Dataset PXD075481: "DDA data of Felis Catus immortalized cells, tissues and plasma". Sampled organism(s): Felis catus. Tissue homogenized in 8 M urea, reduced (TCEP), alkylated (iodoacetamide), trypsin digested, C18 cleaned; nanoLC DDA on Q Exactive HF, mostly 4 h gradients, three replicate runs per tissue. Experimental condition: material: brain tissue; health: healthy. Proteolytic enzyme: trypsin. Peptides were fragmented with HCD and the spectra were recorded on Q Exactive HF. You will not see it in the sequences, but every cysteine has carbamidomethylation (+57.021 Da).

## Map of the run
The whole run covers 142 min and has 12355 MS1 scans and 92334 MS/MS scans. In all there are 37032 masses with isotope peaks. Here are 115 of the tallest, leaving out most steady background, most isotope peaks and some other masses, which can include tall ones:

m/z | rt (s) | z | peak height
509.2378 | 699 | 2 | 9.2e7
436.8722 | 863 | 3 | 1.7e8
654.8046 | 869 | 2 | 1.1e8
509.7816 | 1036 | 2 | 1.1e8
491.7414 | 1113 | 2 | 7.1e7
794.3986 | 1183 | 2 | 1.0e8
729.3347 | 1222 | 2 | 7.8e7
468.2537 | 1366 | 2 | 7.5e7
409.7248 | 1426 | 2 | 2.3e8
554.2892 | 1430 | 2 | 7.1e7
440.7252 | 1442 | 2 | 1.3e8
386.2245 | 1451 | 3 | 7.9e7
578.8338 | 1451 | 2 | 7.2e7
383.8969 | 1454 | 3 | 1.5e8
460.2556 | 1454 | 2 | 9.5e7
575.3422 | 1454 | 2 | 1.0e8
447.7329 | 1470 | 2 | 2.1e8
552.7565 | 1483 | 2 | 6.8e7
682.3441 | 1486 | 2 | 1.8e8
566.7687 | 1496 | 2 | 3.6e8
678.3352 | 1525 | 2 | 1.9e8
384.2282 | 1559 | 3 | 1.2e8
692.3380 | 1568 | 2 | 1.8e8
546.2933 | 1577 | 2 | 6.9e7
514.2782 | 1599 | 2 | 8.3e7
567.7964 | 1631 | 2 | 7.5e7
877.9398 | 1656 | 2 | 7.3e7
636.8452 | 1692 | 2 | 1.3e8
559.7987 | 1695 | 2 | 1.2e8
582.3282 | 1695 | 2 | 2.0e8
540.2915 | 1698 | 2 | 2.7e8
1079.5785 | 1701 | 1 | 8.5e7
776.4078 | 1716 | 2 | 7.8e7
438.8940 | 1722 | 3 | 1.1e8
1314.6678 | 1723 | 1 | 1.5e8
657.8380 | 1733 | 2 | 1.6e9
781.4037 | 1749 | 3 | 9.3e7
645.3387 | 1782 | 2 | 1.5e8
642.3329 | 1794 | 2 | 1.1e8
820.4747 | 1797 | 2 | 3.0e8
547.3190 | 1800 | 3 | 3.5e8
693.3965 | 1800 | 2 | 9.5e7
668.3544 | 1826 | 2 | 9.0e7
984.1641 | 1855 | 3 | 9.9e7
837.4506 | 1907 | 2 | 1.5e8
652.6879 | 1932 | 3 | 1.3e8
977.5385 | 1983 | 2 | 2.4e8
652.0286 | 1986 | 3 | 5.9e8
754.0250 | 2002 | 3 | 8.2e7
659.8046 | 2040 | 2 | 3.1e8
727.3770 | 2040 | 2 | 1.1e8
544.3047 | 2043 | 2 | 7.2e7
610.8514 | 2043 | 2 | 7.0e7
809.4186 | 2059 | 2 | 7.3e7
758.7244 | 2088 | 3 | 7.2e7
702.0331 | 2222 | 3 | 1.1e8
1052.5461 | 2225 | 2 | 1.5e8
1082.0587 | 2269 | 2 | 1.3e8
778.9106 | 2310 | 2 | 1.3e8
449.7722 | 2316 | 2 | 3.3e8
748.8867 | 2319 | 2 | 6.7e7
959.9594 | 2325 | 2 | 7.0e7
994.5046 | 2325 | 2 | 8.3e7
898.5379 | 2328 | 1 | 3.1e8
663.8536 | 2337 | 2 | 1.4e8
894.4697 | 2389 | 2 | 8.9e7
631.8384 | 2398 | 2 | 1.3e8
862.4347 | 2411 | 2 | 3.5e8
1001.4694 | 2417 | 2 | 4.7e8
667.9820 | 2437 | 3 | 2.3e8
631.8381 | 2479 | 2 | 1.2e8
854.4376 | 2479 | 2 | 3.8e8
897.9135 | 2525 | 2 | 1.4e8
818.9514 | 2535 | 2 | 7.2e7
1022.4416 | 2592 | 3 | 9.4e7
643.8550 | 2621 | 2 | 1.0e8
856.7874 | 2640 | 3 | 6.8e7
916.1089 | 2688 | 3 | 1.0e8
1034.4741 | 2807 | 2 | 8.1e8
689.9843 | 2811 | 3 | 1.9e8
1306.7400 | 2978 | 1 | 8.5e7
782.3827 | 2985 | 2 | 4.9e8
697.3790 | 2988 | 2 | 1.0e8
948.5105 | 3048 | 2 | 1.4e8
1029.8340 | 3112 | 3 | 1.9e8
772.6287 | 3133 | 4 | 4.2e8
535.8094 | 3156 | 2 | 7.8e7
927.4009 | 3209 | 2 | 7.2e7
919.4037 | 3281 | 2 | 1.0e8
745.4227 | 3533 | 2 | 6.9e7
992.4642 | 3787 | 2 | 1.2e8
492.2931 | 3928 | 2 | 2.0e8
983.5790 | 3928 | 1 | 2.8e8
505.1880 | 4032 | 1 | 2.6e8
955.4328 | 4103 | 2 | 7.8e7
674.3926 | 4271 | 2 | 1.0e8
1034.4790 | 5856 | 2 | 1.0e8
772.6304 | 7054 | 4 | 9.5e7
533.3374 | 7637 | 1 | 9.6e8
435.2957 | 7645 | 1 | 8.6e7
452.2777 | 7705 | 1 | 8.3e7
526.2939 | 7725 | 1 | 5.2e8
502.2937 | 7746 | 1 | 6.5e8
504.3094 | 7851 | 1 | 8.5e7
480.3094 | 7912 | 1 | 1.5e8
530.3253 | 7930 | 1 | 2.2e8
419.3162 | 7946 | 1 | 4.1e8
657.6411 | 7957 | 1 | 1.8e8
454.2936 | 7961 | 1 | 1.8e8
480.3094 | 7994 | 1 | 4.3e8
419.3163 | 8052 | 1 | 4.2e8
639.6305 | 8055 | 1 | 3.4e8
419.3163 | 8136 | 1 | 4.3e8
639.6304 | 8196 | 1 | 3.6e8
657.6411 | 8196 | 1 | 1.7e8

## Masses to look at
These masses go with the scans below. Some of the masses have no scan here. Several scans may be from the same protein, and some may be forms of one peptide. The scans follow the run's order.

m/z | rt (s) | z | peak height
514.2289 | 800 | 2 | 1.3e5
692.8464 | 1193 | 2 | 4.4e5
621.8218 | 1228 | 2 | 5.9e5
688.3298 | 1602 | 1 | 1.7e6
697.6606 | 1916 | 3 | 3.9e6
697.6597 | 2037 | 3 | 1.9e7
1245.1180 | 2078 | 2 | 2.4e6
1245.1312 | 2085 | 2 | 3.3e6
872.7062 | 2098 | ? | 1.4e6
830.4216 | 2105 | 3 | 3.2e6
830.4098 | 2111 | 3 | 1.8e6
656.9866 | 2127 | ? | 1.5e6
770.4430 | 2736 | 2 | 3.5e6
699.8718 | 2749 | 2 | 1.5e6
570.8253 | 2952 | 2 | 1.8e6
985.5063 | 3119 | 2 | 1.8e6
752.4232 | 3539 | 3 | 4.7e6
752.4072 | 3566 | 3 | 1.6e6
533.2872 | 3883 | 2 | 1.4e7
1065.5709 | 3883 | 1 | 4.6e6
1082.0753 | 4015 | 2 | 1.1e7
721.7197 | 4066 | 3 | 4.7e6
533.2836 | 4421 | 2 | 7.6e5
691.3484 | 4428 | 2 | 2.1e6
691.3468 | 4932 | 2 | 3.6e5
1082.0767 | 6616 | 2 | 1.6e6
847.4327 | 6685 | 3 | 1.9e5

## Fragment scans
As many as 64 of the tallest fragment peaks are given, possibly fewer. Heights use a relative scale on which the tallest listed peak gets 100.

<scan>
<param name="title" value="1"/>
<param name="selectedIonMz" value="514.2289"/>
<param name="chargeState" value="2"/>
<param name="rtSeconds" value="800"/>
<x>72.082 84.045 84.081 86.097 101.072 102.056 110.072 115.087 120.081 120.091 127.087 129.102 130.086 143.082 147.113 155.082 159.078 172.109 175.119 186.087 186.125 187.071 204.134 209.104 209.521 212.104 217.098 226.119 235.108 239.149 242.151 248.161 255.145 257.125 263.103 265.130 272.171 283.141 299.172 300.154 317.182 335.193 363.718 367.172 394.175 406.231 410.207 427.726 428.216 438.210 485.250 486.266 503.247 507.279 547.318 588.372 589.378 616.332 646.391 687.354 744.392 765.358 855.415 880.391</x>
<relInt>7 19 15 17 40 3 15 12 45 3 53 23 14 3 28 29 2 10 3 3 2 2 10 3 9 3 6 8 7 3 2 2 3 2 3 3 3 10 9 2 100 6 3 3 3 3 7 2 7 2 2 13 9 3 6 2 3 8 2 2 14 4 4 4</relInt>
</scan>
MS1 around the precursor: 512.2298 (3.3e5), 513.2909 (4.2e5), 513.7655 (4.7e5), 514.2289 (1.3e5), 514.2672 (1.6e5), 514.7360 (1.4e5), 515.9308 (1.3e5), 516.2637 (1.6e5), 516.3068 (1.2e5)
Assignments: {"y1": 147.113, "y2": 248.161, "y3": 335.193, "y4": 406.231, "y5": 507.279, "y7": 765.358, "y8": 880.391, "b2": 263.103, "y1-H2O": 129.102, "y1-NH3": 130.086, "y3-H2O": 317.182, "a2": 235.108, "immonium E-H2O": 84.045, "immonium K-NH3": 84.081, "immonium E": 102.056, "immonium F": 120.081}
Possible identities:
1. FDEETASTK 99%

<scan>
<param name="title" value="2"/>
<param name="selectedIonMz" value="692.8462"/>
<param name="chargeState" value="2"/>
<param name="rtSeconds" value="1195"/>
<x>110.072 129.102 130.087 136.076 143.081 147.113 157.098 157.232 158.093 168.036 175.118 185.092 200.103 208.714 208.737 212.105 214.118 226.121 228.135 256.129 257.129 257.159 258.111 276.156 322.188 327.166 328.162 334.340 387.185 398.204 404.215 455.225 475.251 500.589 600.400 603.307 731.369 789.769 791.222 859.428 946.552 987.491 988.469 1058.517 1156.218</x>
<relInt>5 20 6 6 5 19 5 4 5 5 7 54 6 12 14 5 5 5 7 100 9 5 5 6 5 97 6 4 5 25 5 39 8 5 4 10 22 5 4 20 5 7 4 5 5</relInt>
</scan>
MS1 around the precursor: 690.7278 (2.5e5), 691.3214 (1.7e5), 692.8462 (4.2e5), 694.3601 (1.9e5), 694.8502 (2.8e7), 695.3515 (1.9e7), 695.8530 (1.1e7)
Assignments: {"y1": 147.113, "y2": 276.156, "y3": 404.215, "y4": 475.251, "y6": 603.307, "y8": 731.369, "y10": 859.428, "y12": 987.491, "y13": 1058.517, "b2": 185.092, "b3": 256.129, "b4": 327.166, "b5": 398.204, "b6": 455.225, "y1-H2O": 129.102, "y1-NH3": 130.087, "y3-NH3": 387.185, "a2": 157.098, "a3": 228.135, "int(AA)": 143.081, "int(AQ)": 200.103, "int(AAA)": 214.118, "int(QE)": 258.111, "int(GAAQ)": 328.162}
Possible identities:
1. [+42.0106]-AAAAAGAGAGAGAAQEK 99%

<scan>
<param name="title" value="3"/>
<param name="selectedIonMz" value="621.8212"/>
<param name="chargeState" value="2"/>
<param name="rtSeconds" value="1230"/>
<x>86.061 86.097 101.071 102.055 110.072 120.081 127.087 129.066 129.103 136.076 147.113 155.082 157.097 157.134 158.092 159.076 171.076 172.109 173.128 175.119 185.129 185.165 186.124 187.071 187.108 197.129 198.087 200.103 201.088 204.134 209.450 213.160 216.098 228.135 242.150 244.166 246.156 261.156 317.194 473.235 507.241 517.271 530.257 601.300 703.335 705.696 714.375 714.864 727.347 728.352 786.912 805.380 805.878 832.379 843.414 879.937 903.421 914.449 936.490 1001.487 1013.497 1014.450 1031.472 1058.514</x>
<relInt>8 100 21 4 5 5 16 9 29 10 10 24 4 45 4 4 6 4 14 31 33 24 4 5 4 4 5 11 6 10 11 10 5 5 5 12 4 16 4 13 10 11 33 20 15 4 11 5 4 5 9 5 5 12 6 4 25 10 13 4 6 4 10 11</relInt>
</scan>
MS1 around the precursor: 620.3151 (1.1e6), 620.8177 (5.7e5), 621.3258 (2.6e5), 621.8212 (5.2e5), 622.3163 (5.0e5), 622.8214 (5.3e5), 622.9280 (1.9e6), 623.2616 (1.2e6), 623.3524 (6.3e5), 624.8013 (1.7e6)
Assignments: {"y1": 147.113, "y2": 261.156, "y4": 473.235, "y5": 530.257, "y6": 601.300, "y7": 714.375, "y8": 843.414, "y9": 914.449, "y10": 1001.487, "y11": 1058.514, "b2": 185.129, "b3": 242.150, "y1-H2O": 129.103, "a2": 157.134, "int(AG-CO)": 101.071, "int(GP-CO)": 127.087, "int(AG)": 129.066, "int(GP)": 155.082, "int(SA)": 159.076, "int(AGS-H2O)": 198.087, "int(AE)": 201.088, "int(AGS)": 216.098, "immonium L/I": 86.097, "immonium E": 102.055}
Possible identities:
1. LAGSAELAGPDNK 99%
Further peaks fit a co-eluting peptide: IVQAEGEAEAAR (2+, m/z 622.30): y1 175.119, b2 213.160, y2 246.156, y3 317.194, y5 517.271, y7 703.335, y8 832.379, y9 903.421, y10 1031.472

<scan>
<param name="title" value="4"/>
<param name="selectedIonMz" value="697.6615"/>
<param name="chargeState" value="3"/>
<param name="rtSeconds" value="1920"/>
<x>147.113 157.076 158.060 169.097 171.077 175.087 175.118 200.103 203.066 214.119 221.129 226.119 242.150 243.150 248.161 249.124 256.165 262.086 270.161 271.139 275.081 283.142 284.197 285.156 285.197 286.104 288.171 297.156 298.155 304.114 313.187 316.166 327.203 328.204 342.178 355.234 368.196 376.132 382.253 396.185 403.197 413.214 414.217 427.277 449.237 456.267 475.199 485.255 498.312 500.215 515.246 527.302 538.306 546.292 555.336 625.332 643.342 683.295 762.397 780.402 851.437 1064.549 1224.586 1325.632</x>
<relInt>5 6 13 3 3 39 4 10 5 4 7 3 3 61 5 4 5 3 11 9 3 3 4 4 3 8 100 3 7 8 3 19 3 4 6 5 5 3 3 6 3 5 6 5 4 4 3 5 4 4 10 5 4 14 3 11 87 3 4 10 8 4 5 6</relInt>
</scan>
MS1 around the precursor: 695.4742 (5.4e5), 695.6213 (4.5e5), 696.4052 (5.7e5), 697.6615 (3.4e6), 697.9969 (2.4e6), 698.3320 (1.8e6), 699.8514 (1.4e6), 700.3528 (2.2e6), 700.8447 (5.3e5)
Assignments: {"y1": 147.113, "y2": 248.161, "y4": 449.237, "y5": 546.292, "y6": 643.342, "y7": 780.402, "y8": 851.437, "y10": 1064.549, "y11": 1224.586, "y12": 1325.632, "y6-H2O": 625.332, "y7-H2O": 762.397, "int(NVA)": 285.156, "int(TCN)": 376.132, "int(PPSN)": 396.185, "int(TCNV)": 475.199}
Possible identities:
1. WLSETFTCNVAHPPSNTK selected as M+2 99%

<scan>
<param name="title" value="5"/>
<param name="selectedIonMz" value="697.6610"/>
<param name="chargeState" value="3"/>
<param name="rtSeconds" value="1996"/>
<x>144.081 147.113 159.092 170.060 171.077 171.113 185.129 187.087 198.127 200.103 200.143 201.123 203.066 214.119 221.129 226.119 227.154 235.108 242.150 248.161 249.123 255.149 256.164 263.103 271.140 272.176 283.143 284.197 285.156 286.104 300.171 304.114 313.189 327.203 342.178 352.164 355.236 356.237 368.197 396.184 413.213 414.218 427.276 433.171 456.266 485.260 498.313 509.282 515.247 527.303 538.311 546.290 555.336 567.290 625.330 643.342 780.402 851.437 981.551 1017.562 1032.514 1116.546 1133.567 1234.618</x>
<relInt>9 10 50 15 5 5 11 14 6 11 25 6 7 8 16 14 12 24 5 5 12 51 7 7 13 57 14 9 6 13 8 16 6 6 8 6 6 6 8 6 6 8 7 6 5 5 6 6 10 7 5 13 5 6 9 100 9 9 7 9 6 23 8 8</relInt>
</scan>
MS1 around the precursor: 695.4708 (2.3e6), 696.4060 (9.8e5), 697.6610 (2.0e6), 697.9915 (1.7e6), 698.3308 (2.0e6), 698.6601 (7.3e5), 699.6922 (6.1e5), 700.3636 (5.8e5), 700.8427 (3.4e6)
Assignments: {"y1": 147.113, "y2": 248.161, "y5": 546.290, "y6": 643.342, "y7": 780.402, "y8": 851.437, "b2": 300.171, "y6-H2O": 625.330, "a2": 272.176, "immonium W": 159.092}
Possible identities:
1. WLSETFTCN[+0.9840]VAHPPSNTK selected as M+1 60%
2. WLSETFTCNVAHPPSNTK selected as M+2 30%

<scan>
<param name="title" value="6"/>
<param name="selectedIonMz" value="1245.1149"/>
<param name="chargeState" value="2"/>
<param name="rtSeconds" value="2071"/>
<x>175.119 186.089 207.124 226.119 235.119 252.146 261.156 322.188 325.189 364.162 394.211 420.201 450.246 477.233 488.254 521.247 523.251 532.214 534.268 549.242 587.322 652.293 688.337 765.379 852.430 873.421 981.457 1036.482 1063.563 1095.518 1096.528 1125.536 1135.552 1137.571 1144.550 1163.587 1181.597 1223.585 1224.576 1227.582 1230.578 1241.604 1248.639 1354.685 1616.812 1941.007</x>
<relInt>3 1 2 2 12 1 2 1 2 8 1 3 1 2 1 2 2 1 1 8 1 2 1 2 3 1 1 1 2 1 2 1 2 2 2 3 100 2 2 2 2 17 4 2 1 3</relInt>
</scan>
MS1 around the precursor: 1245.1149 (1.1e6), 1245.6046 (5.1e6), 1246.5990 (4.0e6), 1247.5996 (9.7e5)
Assignments: {"y2": 261.156, "y4": 477.233, "y10": 1144.550, "y11": 1241.604, "y12": 1354.685, "y14": 1616.812, "y17": 1941.007, "b2": 186.089, "b4": 420.201, "b5": 549.242, "b8": 873.421, "b9": 1036.482, "b10": 1135.552, "b11": 1248.639, "y11-H2O": 1223.585, "y11-NH3": 1224.576, "b5-NH3": 532.214, "a5": 521.247, "int(PQV)": 325.189, "int(PHE)": 364.162, "int(PPAQ)": 394.211, "int(PQVY)": 488.254, "int(PPAQE)": 523.251, "int(PQVYV)": 587.322, "int(PPAQEE)": 652.293}
Possible identities:
1. GQPHEPQVYVLPPAQEELSENK 90%

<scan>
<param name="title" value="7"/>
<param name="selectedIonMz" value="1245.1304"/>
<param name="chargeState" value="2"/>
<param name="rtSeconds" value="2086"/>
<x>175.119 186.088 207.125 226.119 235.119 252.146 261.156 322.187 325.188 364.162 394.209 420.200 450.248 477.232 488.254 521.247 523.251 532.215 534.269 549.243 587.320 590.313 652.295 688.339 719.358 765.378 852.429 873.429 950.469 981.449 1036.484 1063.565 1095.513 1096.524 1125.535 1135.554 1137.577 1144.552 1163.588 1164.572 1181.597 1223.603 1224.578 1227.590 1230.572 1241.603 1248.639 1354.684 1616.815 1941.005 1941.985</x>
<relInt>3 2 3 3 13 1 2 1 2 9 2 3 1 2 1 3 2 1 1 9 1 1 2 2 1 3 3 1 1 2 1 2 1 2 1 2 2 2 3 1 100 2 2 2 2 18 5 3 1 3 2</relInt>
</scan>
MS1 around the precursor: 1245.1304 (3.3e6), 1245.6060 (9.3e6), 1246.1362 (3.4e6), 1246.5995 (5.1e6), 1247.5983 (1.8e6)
Same precursor as scan 6 and at about the same time. Recurring here: that scan's b11, y2, y4, y10, y11, y12, y14 and y17.
Assignments: {"y2": 261.156, "y4": 477.232, "y5": 590.313, "y6": 719.358, "y10": 1144.552, "y11": 1241.603, "y12": 1354.684, "y14": 1616.815, "y17": 1941.005, "b2": 186.088, "b4": 420.200, "b5": 549.243, "b8": 873.429, "b9": 1036.484, "b10": 1135.554, "b11": 1248.639, "b17^2+": 950.469, "y11-H2O": 1223.603, "y11-NH3": 1224.578, "b5-NH3": 532.215, "a5": 521.247, "int(PQV)": 325.188, "int(PHE)": 364.162, "int(PPAQ)": 394.209, "int(PQVY)": 488.254, "int(PPAQE)": 523.251, "int(PQVYV)": 587.320, "int(PPAQEE)": 652.295, "int(PHEPQV)": 688.339}
Possible identities:
1. GQPHEPQVYVLPPAQEELSENK 99%

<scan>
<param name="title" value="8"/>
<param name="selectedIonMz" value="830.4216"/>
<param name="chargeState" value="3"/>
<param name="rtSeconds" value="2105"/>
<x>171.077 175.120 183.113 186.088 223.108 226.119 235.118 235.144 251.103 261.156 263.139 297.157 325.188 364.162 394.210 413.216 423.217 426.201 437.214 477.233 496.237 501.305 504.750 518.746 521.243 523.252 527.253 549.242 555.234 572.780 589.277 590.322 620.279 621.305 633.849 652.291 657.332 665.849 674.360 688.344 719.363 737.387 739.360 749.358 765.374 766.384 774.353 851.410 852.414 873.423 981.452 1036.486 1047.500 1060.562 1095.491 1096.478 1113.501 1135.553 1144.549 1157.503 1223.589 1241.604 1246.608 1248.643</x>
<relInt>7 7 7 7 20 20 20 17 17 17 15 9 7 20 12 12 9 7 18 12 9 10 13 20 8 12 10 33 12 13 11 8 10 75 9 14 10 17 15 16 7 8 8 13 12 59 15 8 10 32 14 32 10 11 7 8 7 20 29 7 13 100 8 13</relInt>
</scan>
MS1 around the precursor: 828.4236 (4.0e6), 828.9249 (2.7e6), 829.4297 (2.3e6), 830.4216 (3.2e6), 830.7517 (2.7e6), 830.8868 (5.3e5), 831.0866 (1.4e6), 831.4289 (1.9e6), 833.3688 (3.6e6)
Same neutral mass as scan 7, in a different charge state and at about the same time. Recurring here: that scan's b10, b11, y2, y4, y5, y6, y10 and y11.
Assignments: {"y2": 261.156, "y4": 477.233, "y5": 590.322, "y6": 719.363, "y9": 1047.500, "y10": 1144.549, "y10^2+": 572.780, "y11": 1241.604, "y11^2+": 621.305, "b2": 186.088, "b5": 549.242, "b7": 774.353, "b8": 873.423, "b8^2+": 437.214, "b9": 1036.486, "b9^2+": 518.746, "b10": 1135.553, "b11": 1248.643, "y11-H2O": 1223.589, "int(QP)": 226.119, "int(PH)": 235.118, "int(VY-CO)": 235.144, "int(VY)": 263.139, "int(PAQ)": 297.157, "int(PQV)": 325.188, "int(PHE)": 364.162, "int(PPAQ)": 394.210, "int(PAQE)": 426.201, "int(PPAQE)": 523.252, "int(PHEPQ)": 589.277, "int(PPAQEE)": 652.291, "int(PHEPQV)": 688.344}
Possible identities:
1. GQPHEPQVYVLPPAQEELSENK 99%

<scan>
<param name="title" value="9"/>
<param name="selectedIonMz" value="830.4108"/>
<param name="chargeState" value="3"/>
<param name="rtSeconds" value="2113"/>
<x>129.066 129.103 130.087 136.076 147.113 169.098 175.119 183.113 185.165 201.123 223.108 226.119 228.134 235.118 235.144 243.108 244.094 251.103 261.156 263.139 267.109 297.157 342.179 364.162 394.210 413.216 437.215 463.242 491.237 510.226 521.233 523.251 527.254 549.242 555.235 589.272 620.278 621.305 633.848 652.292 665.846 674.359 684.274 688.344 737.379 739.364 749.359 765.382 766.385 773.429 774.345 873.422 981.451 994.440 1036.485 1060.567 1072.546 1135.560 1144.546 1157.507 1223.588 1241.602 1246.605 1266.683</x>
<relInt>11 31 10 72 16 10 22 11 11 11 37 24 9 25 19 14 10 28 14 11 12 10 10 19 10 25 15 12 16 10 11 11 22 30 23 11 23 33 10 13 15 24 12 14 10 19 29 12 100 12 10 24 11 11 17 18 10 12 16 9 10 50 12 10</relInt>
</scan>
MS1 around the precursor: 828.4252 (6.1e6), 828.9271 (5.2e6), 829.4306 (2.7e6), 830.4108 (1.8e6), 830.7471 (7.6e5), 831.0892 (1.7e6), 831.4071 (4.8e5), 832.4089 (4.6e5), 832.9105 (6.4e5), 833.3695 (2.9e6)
The same neutral mass as scan 6, at another charge. Recurring here: that scan's b5, b8, b9, b10, y2, y10 and y11.
Assignments: {"y1": 147.113, "y2": 261.156, "y10": 1144.546, "y11": 1241.602, "y11^2+": 621.305, "b5": 549.242, "b8": 873.422, "b8^2+": 437.215, "b9": 1036.485, "b10": 1135.560, "y1-H2O": 129.103, "y1-NH3": 130.087, "y11-H2O": 1223.588, "int(PAQ)": 297.157, "int(PHE)": 364.162, "int(PPAQ)": 394.210, "int(PPAQE)": 523.251, "int(PHEPQ)": 589.272, "int(PPAQEE)": 652.292, "int(PHEPQV)": 688.344, "immonium Y": 136.076}
Possible identities:
1. GQPHEPQVYVLPPAQEELSENK 90%

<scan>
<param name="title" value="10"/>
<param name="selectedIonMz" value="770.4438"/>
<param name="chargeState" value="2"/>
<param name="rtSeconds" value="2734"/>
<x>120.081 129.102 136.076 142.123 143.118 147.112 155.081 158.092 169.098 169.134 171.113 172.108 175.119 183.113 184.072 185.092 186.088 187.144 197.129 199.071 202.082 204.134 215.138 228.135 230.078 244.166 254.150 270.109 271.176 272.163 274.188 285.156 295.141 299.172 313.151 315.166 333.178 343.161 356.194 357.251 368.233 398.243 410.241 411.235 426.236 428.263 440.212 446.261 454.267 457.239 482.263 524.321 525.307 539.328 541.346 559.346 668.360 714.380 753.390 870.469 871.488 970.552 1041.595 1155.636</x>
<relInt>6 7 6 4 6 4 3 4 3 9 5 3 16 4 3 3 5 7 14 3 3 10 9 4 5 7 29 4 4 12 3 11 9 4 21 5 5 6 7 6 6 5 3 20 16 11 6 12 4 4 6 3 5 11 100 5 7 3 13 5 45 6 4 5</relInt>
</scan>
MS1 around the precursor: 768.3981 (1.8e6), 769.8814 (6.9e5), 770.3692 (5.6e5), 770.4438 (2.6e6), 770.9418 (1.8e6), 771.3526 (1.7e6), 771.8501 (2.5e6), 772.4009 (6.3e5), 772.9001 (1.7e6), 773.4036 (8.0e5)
Assignments: {"y1": 147.112, "y2": 204.134, "y3": 333.178, "y4": 446.261, "y5": 559.346, "y8": 871.488, "y9": 970.552, "y10": 1041.595, "y11": 1155.636, "b2": 215.138, "b3": 272.163, "y1-H2O": 129.102, "y3-H2O": 315.166, "b2-H2O": 197.129, "b3-H2O": 254.150, "b5-NH3": 482.263, "a2": 187.144, "a3": 244.166, "int(GLN)": 285.156, "int(PSQ-H2O)": 295.141, "int(LNA)": 299.172, "int(PSQ)": 313.151, "int(GLNA)": 356.194, "int(LNAV)": 398.243, "int(PSQI)": 426.236, "int(PSQILE)": 668.360}
Possible identities:
1. LTGLNAVPSQILEGK 99%

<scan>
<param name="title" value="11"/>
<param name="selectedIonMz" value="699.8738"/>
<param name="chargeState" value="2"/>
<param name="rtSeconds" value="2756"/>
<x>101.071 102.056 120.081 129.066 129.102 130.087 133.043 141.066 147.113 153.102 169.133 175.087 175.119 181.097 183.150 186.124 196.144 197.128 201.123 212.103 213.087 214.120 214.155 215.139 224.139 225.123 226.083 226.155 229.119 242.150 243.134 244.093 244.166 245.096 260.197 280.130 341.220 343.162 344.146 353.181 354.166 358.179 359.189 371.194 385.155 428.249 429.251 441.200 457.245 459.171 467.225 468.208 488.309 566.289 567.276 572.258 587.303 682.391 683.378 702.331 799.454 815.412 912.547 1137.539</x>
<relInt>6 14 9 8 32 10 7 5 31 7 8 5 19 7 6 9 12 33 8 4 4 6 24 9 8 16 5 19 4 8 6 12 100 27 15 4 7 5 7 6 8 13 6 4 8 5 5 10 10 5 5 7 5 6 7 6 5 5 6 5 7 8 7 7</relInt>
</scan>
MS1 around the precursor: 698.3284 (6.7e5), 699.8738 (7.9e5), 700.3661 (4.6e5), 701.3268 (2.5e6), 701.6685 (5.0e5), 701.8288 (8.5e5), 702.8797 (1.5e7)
Assignments: {"y1": 147.113, "y2": 244.166, "y3": 359.189, "y5": 587.303, "y6": 702.331, "y7": 815.412, "b2": 242.150, "b3": 371.194, "y1-H2O": 129.102, "y1-NH3": 130.087, "y2-H2O": 226.155, "b2-H2O": 224.139, "b2-NH3": 225.123, "b3-H2O": 353.181, "b3-NH3": 354.166, "b4-H2O": 467.225, "b4-NH3": 468.208, "b5-H2O": 566.289, "b5-NH3": 567.276, "b10-H2O": 1137.539, "a1": 101.071, "a2": 214.155, "int(NV-CO)": 186.124, "int(LD-CO)": 201.123, "int(DP)": 213.087, "int(NV)": 214.120, "int(LE-CO)": 215.139, "int(EN-H2O)": 226.083, "int(LD)": 229.119, "int(LE)": 243.134, "int(EN)": 244.093, "int(ENV)": 343.162, "int(LDD)": 344.146, "int(DLDP)": 441.200, "int(DDLD)": 459.171, "immonium E": 102.056}
Possible identities:
1. QLENVLDDLDPK 90%

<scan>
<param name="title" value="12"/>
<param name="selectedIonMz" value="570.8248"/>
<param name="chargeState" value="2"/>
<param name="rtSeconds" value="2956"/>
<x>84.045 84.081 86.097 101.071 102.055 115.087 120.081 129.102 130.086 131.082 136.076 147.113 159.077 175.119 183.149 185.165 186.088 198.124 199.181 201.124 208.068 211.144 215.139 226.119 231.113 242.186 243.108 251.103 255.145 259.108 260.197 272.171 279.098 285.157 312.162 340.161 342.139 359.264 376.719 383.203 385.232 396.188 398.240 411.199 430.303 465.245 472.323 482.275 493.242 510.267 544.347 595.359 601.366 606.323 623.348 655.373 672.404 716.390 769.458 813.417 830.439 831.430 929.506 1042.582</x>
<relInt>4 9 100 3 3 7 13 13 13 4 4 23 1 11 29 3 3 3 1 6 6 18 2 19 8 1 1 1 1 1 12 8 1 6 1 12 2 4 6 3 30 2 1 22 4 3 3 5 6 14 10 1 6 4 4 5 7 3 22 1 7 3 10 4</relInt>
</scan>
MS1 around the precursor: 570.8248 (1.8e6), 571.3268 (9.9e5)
Assignments: {"y1": 147.113, "y2": 260.197, "y3": 359.264, "y4": 430.303, "y5": 544.347, "y6": 672.404, "y7": 769.458, "y7^2+": 385.232, "b2": 259.108, "y1-H2O": 129.102, "y1-NH3": 130.086, "y2-H2O": 242.186, "y6-NH3": 655.373, "y7-NH3^2+": 376.719, "a1": 84.045, "a2": 231.113, "int(LP-CO)": 183.149, "int(NA)": 186.088, "int(PQ-CO)": 198.124, "int(LP)": 211.144, "int(PQ)": 226.119, "int(QN)": 243.108, "int(NAV)": 285.157, "int(PQN)": 340.161, "int(NAVL)": 398.240, "int(PQNA)": 411.199, "int(PQNAV)": 510.267, "int(PQNAVL)": 623.348, "immonium K-NH3": 84.081, "immonium L/I": 86.097, "immonium Q": 101.071, "immonium F": 120.081}
Possible identities:
1. [-17.0265]-QFLPQNAVLK 99%

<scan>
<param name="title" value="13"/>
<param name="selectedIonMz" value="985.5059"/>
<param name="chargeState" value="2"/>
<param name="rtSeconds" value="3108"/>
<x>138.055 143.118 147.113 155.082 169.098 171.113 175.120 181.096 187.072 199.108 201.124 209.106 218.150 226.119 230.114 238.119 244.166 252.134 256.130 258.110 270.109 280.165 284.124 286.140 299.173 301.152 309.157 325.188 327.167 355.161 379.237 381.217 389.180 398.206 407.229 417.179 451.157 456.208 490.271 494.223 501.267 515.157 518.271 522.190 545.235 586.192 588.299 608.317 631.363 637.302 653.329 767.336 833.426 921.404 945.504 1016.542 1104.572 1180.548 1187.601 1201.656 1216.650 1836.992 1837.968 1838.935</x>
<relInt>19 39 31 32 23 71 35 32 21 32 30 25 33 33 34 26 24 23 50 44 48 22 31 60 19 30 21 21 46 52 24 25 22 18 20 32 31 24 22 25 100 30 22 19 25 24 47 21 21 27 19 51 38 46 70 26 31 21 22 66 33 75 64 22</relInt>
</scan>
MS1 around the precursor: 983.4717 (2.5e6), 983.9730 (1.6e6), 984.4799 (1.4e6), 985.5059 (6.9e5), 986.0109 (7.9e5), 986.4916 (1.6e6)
Assignments: {"y1": 147.113, "y2": 218.150, "y5": 501.267, "y6": 588.299, "y9": 945.504, "y10": 1016.542, "y12": 1216.650, "b2": 199.108, "b3": 256.130, "b4": 327.167, "b5": 456.208, "y2-NH3": 201.124, "b2-H2O": 181.096, "b3-H2O": 238.119, "b4-H2O": 309.157, "b12-H2O": 1104.572, "a2": 171.113, "a4": 299.173, "int(PGA)": 226.119, "int(GAE)": 258.110, "int(PAD)": 284.124, "int(PGAE)": 355.161}
Possible identities:
1. TPGAEQAVSLAPFLSPADAK 99%

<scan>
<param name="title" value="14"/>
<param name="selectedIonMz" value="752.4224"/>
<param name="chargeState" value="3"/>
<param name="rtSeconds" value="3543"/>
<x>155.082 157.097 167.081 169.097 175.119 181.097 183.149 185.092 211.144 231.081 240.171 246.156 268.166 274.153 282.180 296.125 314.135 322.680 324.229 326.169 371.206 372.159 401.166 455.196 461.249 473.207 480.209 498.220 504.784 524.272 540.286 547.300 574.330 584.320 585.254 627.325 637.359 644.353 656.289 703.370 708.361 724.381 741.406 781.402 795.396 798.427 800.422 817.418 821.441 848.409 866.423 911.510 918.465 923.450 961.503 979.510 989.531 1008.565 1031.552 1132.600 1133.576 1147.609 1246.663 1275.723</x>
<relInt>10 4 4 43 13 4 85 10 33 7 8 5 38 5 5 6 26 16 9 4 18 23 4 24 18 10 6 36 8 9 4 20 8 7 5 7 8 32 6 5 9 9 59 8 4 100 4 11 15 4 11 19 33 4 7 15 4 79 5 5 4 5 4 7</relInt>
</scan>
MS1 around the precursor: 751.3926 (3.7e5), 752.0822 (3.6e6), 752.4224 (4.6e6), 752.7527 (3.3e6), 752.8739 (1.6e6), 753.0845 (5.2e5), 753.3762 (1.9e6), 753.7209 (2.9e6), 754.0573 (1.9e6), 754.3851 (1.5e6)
Assignments: {"y1": 175.119, "y5": 547.300, "y5^2+": 274.153, "y6": 644.353, "y6^2+": 322.680, "y7": 741.406, "y7^2+": 371.206, "y8": 798.427, "y9": 911.510, "y10": 1008.565, "y10^2+": 504.784, "y13": 1275.723, "b7": 656.289, "b9": 866.423, "b10": 979.510, "b12": 1147.609, "b13": 1246.663, "y6-NH3": 627.325, "y7-NH3": 724.381, "y8-NH3": 781.402, "b9-H2O": 848.409, "b10-H2O": 961.503, "int(GP)": 155.082, "int(SP-CO)": 157.097, "int(SP-H2O)": 167.081, "int(PA)": 169.097, "int(PI-CO)": 183.149, "int(SP)": 185.092, "int(PI)": 211.144, "int(PAV)": 268.166, "int(IPA)": 282.180, "int(PTD-H2O)": 296.125, "int(PTD)": 314.135, "int(PII)": 324.229, "int(DPI)": 326.169, "int(SPTD)": 401.166, "int(PSPTD)": 498.220, "int(PTDPI)": 524.272, "int(PTDPII)": 637.359}
Possible identities:
1. ASPSPTDPIIPAVPIGPPPAGFR selected as M+1 90%
Further peaks fit a co-eluting peptide: QLMTLTNELSQAR (2+, m/z 752.88): y2 246.156, y4 461.249, y5 574.330, y6 703.370, y7 817.418, y8 918.465, y9 1031.552, y10 1132.600

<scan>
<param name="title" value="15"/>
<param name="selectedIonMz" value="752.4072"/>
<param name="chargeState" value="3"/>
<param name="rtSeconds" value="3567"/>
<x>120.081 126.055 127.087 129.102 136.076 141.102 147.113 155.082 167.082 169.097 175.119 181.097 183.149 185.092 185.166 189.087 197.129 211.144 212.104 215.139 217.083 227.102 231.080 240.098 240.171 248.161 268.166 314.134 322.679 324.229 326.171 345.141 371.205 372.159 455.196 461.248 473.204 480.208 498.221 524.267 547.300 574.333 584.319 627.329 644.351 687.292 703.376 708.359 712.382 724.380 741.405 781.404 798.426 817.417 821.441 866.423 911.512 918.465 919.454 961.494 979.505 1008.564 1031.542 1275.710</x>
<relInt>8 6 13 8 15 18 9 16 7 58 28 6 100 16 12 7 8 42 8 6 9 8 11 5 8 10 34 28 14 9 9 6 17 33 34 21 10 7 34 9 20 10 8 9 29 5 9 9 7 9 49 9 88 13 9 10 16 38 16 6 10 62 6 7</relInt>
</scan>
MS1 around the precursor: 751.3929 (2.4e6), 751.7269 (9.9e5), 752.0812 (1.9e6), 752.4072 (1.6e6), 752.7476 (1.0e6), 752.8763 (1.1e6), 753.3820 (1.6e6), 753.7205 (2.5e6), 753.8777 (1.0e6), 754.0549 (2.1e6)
Assignments: {"y1": 175.119, "b2": 185.092, "b6": 644.351, "b6^2+": 322.679, "b7": 781.404, "b2-H2O": 167.082, "b6-NH3": 627.329}
Possible identities:
1. SPKVMTHIPQAPVRPETPNR 55%
Further peaks fit a co-eluting peptide: ASPSPTDPIIPAVPIGPPPAGFR (3+, m/z 752.07): y5 547.300, y7 741.405, y8 798.426, b9 866.423, y9 911.512, b10 979.505, y10 1008.564

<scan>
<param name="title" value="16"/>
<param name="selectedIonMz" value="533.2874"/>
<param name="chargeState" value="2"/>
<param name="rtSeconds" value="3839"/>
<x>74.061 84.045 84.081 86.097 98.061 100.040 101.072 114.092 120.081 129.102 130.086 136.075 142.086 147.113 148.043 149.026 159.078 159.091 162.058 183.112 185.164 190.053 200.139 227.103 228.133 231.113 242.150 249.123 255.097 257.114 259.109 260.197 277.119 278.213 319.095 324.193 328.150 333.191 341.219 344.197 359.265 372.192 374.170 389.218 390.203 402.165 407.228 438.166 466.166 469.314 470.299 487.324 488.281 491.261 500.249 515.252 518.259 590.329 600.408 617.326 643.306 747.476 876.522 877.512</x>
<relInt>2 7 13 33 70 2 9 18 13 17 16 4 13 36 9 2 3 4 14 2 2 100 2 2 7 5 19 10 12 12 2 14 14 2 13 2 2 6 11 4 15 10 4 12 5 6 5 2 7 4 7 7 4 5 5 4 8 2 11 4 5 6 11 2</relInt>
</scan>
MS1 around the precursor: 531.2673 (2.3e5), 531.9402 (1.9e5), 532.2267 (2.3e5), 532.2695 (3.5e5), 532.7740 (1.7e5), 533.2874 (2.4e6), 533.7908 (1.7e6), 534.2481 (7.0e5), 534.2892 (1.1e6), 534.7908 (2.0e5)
Assignments: {"y1": 147.113, "y2": 260.197, "y3": 359.265, "y4": 487.324, "y5": 600.408, "y6": 747.476, "y7": 876.522, "b1": 190.053, "b2": 319.095, "b3": 466.166, "y1-H2O": 129.102, "y1-NH3": 130.086, "y4-H2O": 469.314, "y4-NH3": 470.299, "b2-CH4SO": 255.097, "b3-CH4SO": 402.165, "b4-CH4SO": 515.252, "b5-CH4SO": 643.306, "a1": 162.058, "a3": 438.166, "int(QV-CO)": 200.139, "int(QV)": 228.133, "int(LQ)": 242.150, "int(EF-CO)": 249.123, "int(EF-H2O)": 259.109, "int(EF)": 277.119, "int(LQV)": 341.219, "int(EFL-H2O)": 372.192, "int(FLQ)": 389.218, "int(EFL)": 390.203, "int(EFLQ)": 518.259, "immonium E-H2O": 84.045, "immonium K-NH3": 84.081, "immonium L/I": 86.097, "immonium Q": 101.072, "immonium F": 120.081}
Possible identities:
1. [+42.0106]-M[+15.9949]EFLQVLK 99%

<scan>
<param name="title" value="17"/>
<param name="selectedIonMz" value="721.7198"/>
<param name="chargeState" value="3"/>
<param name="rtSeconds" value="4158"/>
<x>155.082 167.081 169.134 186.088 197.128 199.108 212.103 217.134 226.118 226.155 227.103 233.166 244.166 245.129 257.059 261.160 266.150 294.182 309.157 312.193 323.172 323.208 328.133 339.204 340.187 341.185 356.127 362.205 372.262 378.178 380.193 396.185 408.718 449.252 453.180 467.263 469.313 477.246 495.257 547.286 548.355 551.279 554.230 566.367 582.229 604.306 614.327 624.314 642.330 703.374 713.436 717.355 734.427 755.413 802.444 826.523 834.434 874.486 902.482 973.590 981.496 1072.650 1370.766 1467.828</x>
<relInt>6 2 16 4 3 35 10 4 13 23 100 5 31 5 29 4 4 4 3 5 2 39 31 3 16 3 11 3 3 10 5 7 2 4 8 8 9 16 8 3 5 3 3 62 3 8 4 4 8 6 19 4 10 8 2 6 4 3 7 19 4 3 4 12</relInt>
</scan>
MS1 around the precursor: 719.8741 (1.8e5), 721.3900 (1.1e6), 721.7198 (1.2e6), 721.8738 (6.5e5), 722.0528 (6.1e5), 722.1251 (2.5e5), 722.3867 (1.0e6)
Assignments: {"y2": 244.166, "y3": 372.262, "y4": 469.313, "y5": 566.367, "y6": 713.436, "y7": 826.523, "y8": 973.590, "y9": 1072.650, "y14": 1467.828, "y14^2+": 734.427, "y2-H2O": 226.155, "int(PGG)": 212.103, "int(PVP)": 294.182, "int(PGGP)": 309.157, "int(PPK)": 323.208, "int(PEI)": 340.187, "int(GPSV)": 341.185, "int(PGGPS)": 396.185, "int(PGGPSV)": 495.257}
Possible identities:
1. CPVPEIPGGPSVFIFPPKPK 99%

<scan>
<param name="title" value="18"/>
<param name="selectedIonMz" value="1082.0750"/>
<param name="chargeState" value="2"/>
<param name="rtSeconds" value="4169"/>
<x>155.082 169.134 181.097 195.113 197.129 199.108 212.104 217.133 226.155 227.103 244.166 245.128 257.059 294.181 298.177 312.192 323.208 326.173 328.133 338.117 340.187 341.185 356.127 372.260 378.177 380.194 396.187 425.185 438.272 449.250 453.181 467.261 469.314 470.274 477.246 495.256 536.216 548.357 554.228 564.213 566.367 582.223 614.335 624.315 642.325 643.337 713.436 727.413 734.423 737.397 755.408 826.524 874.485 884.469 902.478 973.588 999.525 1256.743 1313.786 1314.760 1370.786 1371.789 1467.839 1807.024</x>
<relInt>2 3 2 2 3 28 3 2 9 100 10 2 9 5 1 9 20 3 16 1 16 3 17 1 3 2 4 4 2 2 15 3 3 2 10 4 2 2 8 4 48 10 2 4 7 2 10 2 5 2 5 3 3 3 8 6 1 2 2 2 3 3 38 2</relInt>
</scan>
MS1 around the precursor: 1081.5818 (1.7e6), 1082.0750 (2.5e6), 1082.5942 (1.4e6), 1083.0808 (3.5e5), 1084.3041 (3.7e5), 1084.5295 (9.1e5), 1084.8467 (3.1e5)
The same neutral mass as scan 17, at another charge and at about the same time. Recurring here: that scan's y3, y4, y5, y6, y7, y8, y14 and y14^2+.
Assignments: {"y2": 244.166, "y3": 372.260, "y4": 469.314, "y5": 566.367, "y6": 713.436, "y7": 826.524, "y8": 973.588, "y11": 1256.743, "y13": 1370.786, "y14": 1467.839, "y14^2+": 734.423, "y17": 1807.024, "y2-H2O": 226.155, "int(PGG)": 212.104, "int(PVP)": 294.181, "int(PPK)": 323.208, "int(VPE)": 326.173, "int(PEI)": 340.187, "int(GPSV)": 341.185, "int(PGGPS)": 396.187, "int(FPPK)": 470.274, "int(PGGPSV)": 495.256, "y13 isotope": 1371.789}
Possible identities:
1. CPVPEIPGGPSVFIFPPKPK 99%

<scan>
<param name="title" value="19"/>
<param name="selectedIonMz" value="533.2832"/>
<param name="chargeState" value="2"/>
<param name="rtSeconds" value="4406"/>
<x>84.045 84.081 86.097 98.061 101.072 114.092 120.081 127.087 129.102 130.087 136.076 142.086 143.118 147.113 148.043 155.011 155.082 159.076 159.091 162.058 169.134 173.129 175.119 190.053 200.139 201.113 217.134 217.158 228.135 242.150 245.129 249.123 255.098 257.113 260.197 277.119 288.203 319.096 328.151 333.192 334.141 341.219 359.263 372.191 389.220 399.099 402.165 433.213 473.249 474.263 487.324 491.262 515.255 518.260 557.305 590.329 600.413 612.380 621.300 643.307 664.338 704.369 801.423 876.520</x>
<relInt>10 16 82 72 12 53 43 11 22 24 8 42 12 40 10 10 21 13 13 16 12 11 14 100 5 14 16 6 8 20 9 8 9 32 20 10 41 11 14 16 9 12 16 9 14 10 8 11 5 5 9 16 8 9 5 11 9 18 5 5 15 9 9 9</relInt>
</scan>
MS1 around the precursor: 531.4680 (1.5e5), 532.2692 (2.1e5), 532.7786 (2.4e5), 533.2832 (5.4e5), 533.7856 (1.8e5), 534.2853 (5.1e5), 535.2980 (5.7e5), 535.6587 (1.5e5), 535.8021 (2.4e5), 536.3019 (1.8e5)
The same precursor as scan 16, but 9 min later. The peaks in common include scan 16's b1, b2, y1, y2, y3, y4, y5 and y7.
Assignments: {"y1": 147.113, "y2": 260.197, "y3": 359.263, "y4": 487.324, "y5": 600.413, "y7": 876.520, "b1": 190.053, "b2": 319.096, "y1-H2O": 129.102, "y1-NH3": 130.087, "b2-CH4SO": 255.098, "b3-CH4SO": 402.165, "b5-CH4SO": 643.307, "a1": 162.058, "int(LQV)": 341.219, "int(FLQ)": 389.220, "int(EFLQ)": 518.260, "immonium E-H2O": 84.045, "immonium K-NH3": 84.081, "immonium L/I": 86.097, "immonium Q": 101.072, "immonium F": 120.081}
Possible identities:
1. [+42.0106]-M[+15.9949]EFLQVLK 99%

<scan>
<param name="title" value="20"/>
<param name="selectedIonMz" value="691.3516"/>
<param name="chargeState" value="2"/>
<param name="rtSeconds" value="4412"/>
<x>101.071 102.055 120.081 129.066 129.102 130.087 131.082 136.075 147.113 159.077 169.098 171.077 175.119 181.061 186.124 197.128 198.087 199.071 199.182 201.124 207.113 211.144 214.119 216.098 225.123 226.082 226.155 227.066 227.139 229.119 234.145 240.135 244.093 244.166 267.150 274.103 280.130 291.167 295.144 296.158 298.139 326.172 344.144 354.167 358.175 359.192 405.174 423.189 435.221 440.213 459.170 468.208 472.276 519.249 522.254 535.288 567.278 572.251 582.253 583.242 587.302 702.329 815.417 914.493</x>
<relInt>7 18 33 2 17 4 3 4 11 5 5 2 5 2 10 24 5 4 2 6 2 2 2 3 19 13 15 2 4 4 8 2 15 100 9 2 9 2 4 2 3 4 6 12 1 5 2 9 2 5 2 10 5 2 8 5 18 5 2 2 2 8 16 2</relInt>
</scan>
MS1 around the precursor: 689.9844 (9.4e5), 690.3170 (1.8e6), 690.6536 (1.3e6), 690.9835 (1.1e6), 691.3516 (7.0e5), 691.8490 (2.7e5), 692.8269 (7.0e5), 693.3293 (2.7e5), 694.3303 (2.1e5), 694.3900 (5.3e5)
Relative to scan 11, this peptide measures about 17.04 Da lighter. Recurring here: scan 11's y1, y2, y3, y5, y6 and y7.
Assignments: {"y1": 147.113, "y2": 244.166, "y3": 359.192, "y4": 472.276, "y5": 587.302, "y6": 702.329, "y7": 815.417, "y8": 914.493, "b2": 225.123, "b3": 354.167, "b4": 468.208, "b5": 567.278, "y1-H2O": 129.102, "y1-NH3": 130.087, "y2-H2O": 226.155, "y2-NH3": 227.139, "b2-H2O": 207.113, "a2": 197.128, "a3": 326.172, "a4": 440.213, "int(NV-CO)": 186.124, "int(LD-CO)": 201.124, "int(NV)": 214.119, "int(EN-CO)": 216.098, "int(EN-H2O)": 226.082, "int(LD)": 229.119, "int(EN)": 244.093, "int(LDD)": 344.144, "int(DDLD)": 459.170, "immonium Q": 101.071, "immonium E": 102.055}
Possible identities:
1. [-17.0265]-QLENVLDDLDPK 99%

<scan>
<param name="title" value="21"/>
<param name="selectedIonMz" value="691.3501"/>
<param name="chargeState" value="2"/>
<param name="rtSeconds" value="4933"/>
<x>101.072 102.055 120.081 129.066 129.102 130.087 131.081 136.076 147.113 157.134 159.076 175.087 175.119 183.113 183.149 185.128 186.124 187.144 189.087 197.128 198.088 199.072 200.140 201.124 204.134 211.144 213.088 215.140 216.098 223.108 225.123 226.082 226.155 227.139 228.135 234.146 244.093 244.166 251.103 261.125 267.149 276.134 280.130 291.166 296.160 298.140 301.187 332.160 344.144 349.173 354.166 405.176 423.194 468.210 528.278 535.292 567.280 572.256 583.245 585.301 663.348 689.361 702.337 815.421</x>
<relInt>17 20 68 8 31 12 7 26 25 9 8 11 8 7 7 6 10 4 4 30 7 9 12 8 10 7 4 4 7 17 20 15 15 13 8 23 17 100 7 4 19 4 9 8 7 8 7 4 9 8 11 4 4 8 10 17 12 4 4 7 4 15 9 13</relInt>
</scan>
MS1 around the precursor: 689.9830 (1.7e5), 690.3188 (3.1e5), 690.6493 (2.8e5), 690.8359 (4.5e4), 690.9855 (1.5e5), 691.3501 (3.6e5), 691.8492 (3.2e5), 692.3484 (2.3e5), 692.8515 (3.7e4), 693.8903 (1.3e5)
The same precursor as scan 20, but 9 min later. Shared peaks include that scan's b2, b3, b4, b5, y1, y2, y6 and y7.
Assignments: {"y1": 147.113, "y2": 244.166, "y6": 702.337, "y7": 815.421, "b2": 225.123, "b3": 354.166, "b4": 468.210, "b5": 567.280, "y1-H2O": 129.102, "y1-NH3": 130.087, "y2-H2O": 226.155, "y2-NH3": 227.139, "b6-NH3": 663.348, "a2": 197.128, "int(LDD)": 344.144, "immonium Q": 101.072, "immonium E": 102.055}
Possible identities:
1. [-17.0265]-QLENVLDDLDPK 99%

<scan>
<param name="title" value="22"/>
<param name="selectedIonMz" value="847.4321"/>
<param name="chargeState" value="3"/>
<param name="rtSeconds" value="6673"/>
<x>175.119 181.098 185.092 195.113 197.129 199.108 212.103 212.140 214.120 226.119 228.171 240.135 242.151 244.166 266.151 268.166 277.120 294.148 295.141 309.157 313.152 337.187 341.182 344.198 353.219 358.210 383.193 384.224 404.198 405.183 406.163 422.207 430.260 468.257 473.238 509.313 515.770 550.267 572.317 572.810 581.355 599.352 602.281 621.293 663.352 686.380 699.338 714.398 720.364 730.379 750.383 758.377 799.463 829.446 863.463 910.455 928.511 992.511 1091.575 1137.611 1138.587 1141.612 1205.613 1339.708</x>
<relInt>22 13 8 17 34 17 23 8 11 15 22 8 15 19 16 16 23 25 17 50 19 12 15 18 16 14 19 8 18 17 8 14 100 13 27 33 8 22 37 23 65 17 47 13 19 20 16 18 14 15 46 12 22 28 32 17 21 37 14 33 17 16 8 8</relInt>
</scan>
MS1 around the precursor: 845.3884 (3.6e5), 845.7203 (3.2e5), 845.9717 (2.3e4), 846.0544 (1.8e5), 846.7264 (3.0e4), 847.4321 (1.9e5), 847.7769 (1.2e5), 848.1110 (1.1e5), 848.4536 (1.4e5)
Assignments: {"y2": 294.148, "y3": 422.207, "y4": 550.267, "y5": 663.352, "y6": 750.383, "y7": 863.463, "y8": 992.511, "y9": 1091.575, "y10": 1205.613, "b2": 228.171, "b7": 829.446, "y2-NH3": 277.120, "y3-CH4SO": 358.210, "y3-H2O": 404.198, "y3-NH3": 405.183, "y5-CH4SO": 599.352, "y6-CH4SO": 686.380, "y7-CH4SO": 799.463, "y8-CH4SO": 928.511, "int(NPT-H2O)": 295.141, "int(PPN)": 309.157, "int(NPT)": 313.152, "int(PVF)": 344.198, "int(FEE)": 406.163, "int(PVFE)": 473.238, "int(PVFEE)": 602.281, "int(PVFEEP)": 699.338}
Possible identities:
1. VKPVFEEPPNPTNVELSLQQM[+15.9949]K 99%

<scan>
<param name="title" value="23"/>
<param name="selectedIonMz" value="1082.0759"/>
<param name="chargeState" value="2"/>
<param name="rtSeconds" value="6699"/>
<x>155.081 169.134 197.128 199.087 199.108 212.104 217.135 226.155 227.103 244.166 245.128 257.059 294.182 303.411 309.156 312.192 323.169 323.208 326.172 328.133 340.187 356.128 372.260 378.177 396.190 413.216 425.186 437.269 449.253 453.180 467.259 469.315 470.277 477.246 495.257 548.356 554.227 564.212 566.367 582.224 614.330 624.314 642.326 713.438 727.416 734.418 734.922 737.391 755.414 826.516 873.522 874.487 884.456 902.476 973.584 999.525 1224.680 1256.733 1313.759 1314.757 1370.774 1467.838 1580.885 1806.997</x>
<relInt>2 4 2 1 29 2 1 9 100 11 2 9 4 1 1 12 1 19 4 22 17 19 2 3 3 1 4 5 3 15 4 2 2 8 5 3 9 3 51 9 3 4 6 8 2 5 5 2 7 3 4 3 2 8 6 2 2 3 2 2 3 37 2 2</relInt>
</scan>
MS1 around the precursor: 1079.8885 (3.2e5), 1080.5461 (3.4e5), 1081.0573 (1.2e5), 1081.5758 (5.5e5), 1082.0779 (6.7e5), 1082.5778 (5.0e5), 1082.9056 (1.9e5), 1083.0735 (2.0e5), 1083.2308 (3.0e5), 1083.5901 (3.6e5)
The same neutral mass as scan 17, in a different charge state, but 42 min later. The peaks in common include scan 17's y3, y4, y5, y6, y7, y8, y14 and y14^2+.
Assignments: {"y2": 244.166, "y3": 372.260, "y4": 469.315, "y5": 566.367, "y6": 713.438, "y7": 826.516, "y8": 973.584, "y11": 1256.733, "y12": 1313.759, "y13": 1370.774, "y14": 1467.838, "y14^2+": 734.418, "y17": 1806.997, "y2-H2O": 226.155, "int(PGG)": 212.104, "int(PVP)": 294.182, "int(PGGP)": 309.156, "int(PPK)": 323.208, "int(VPE)": 326.172, "int(PEI)": 340.187, "int(PGGPS)": 396.190, "int(FPPK)": 470.277, "int(PGGPSV)": 495.257, "y14^2+ isotope": 734.922, "y12 isotope": 1314.757}
Possible identities:
1. CPVPEIPGGPSVFIFPPKPK 99%

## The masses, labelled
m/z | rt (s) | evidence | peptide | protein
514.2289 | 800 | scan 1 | FDEETASTK | NANS
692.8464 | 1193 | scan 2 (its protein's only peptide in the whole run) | [+42.0106]-AAAAAGAGAGAGAAQEK | CCZ1 (rests on one peptide)
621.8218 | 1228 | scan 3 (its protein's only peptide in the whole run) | LAGSAELAGPDNK | THYN1 (rests on one peptide)
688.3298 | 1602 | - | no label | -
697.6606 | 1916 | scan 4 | WLSETFTCNVAHPPSNTK selected as M+2 | Ig-like domain-containing protein (A0ABI7Y1N6)
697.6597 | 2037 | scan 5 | WLSETFTCN[+0.9840]VAHPPSNTK selected as M+1 (uncertain) | Ig-like domain-containing protein (A0ABI7Y1N6)
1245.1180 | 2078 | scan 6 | GQPHEPQVYVLPPAQEELSENK | Ig-like domain-containing protein (A0ABI7Y1N6)
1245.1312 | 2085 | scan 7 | GQPHEPQVYVLPPAQEELSENK | Ig-like domain-containing protein (A0ABI7Y1N6)
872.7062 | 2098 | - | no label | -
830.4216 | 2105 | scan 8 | GQPHEPQVYVLPPAQEELSENK | Ig-like domain-containing protein (A0ABI7Y1N6)
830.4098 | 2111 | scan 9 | GQPHEPQVYVLPPAQEELSENK | Ig-like domain-containing protein (A0ABI7Y1N6)
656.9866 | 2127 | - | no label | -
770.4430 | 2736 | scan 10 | LTGLNAVPSQILEGK | ITGAV
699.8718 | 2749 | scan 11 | QLENVLDDLDPK | NANS
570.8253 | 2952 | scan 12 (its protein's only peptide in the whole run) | [-17.0265]-QFLPQNAVLK | LIPA (rests on one peptide)
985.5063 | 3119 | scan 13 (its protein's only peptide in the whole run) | TPGAEQAVSLAPFLSPADAK | TNS3 (rests on one peptide)
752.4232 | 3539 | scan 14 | ASPSPTDPIIPAVPIGPPPAGFR selected as M+1 | pyruvate carboxylase (A0ABI8ASF2)
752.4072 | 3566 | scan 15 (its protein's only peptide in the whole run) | SPKVMTHIPQAPVRPETPNR (uncertain) | TAF3, if the peptide is right (rests on one peptide)
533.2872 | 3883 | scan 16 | [+42.0106]-M[+15.9949]EFLQVLK | NDUFA12
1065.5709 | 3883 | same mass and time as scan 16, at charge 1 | [+42.0106]-M[+15.9949]EFLQVLK | NDUFA12
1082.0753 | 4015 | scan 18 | CPVPEIPGGPSVFIFPPKPK | Ig-like domain-containing protein (A0ABI7Y1N6)
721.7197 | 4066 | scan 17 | CPVPEIPGGPSVFIFPPKPK | Ig-like domain-containing protein (A0ABI7Y1N6)
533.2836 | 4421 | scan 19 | [+42.0106]-M[+15.9949]EFLQVLK | NDUFA12
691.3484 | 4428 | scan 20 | [-17.0265]-QLENVLDDLDPK | NANS
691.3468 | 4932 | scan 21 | [-17.0265]-QLENVLDDLDPK | NANS
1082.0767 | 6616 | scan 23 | CPVPEIPGGPSVFIFPPKPK | Ig-like domain-containing protein (A0ABI7Y1N6)
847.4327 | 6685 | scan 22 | VKPVFEEPPNPTNVELSLQQM[+15.9949]K | NANS

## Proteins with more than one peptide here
- Scans 1, 11, 20, 21 and 22: 3 peptides of Tropomodulin 2 (NANS, A0ABI7ZPZ1). These scans cover residues 31-42, 149-157 and 172-193 of its 424 residues.
- Scans 4, 5, 6, 7, 8, 9, 17, 18 and 23: 3 peptides of Ig-like domain-containing protein (A0ABI7Y1N6). These scans cover residues 134-151, 165-184 and 277-298 of its 472 residues.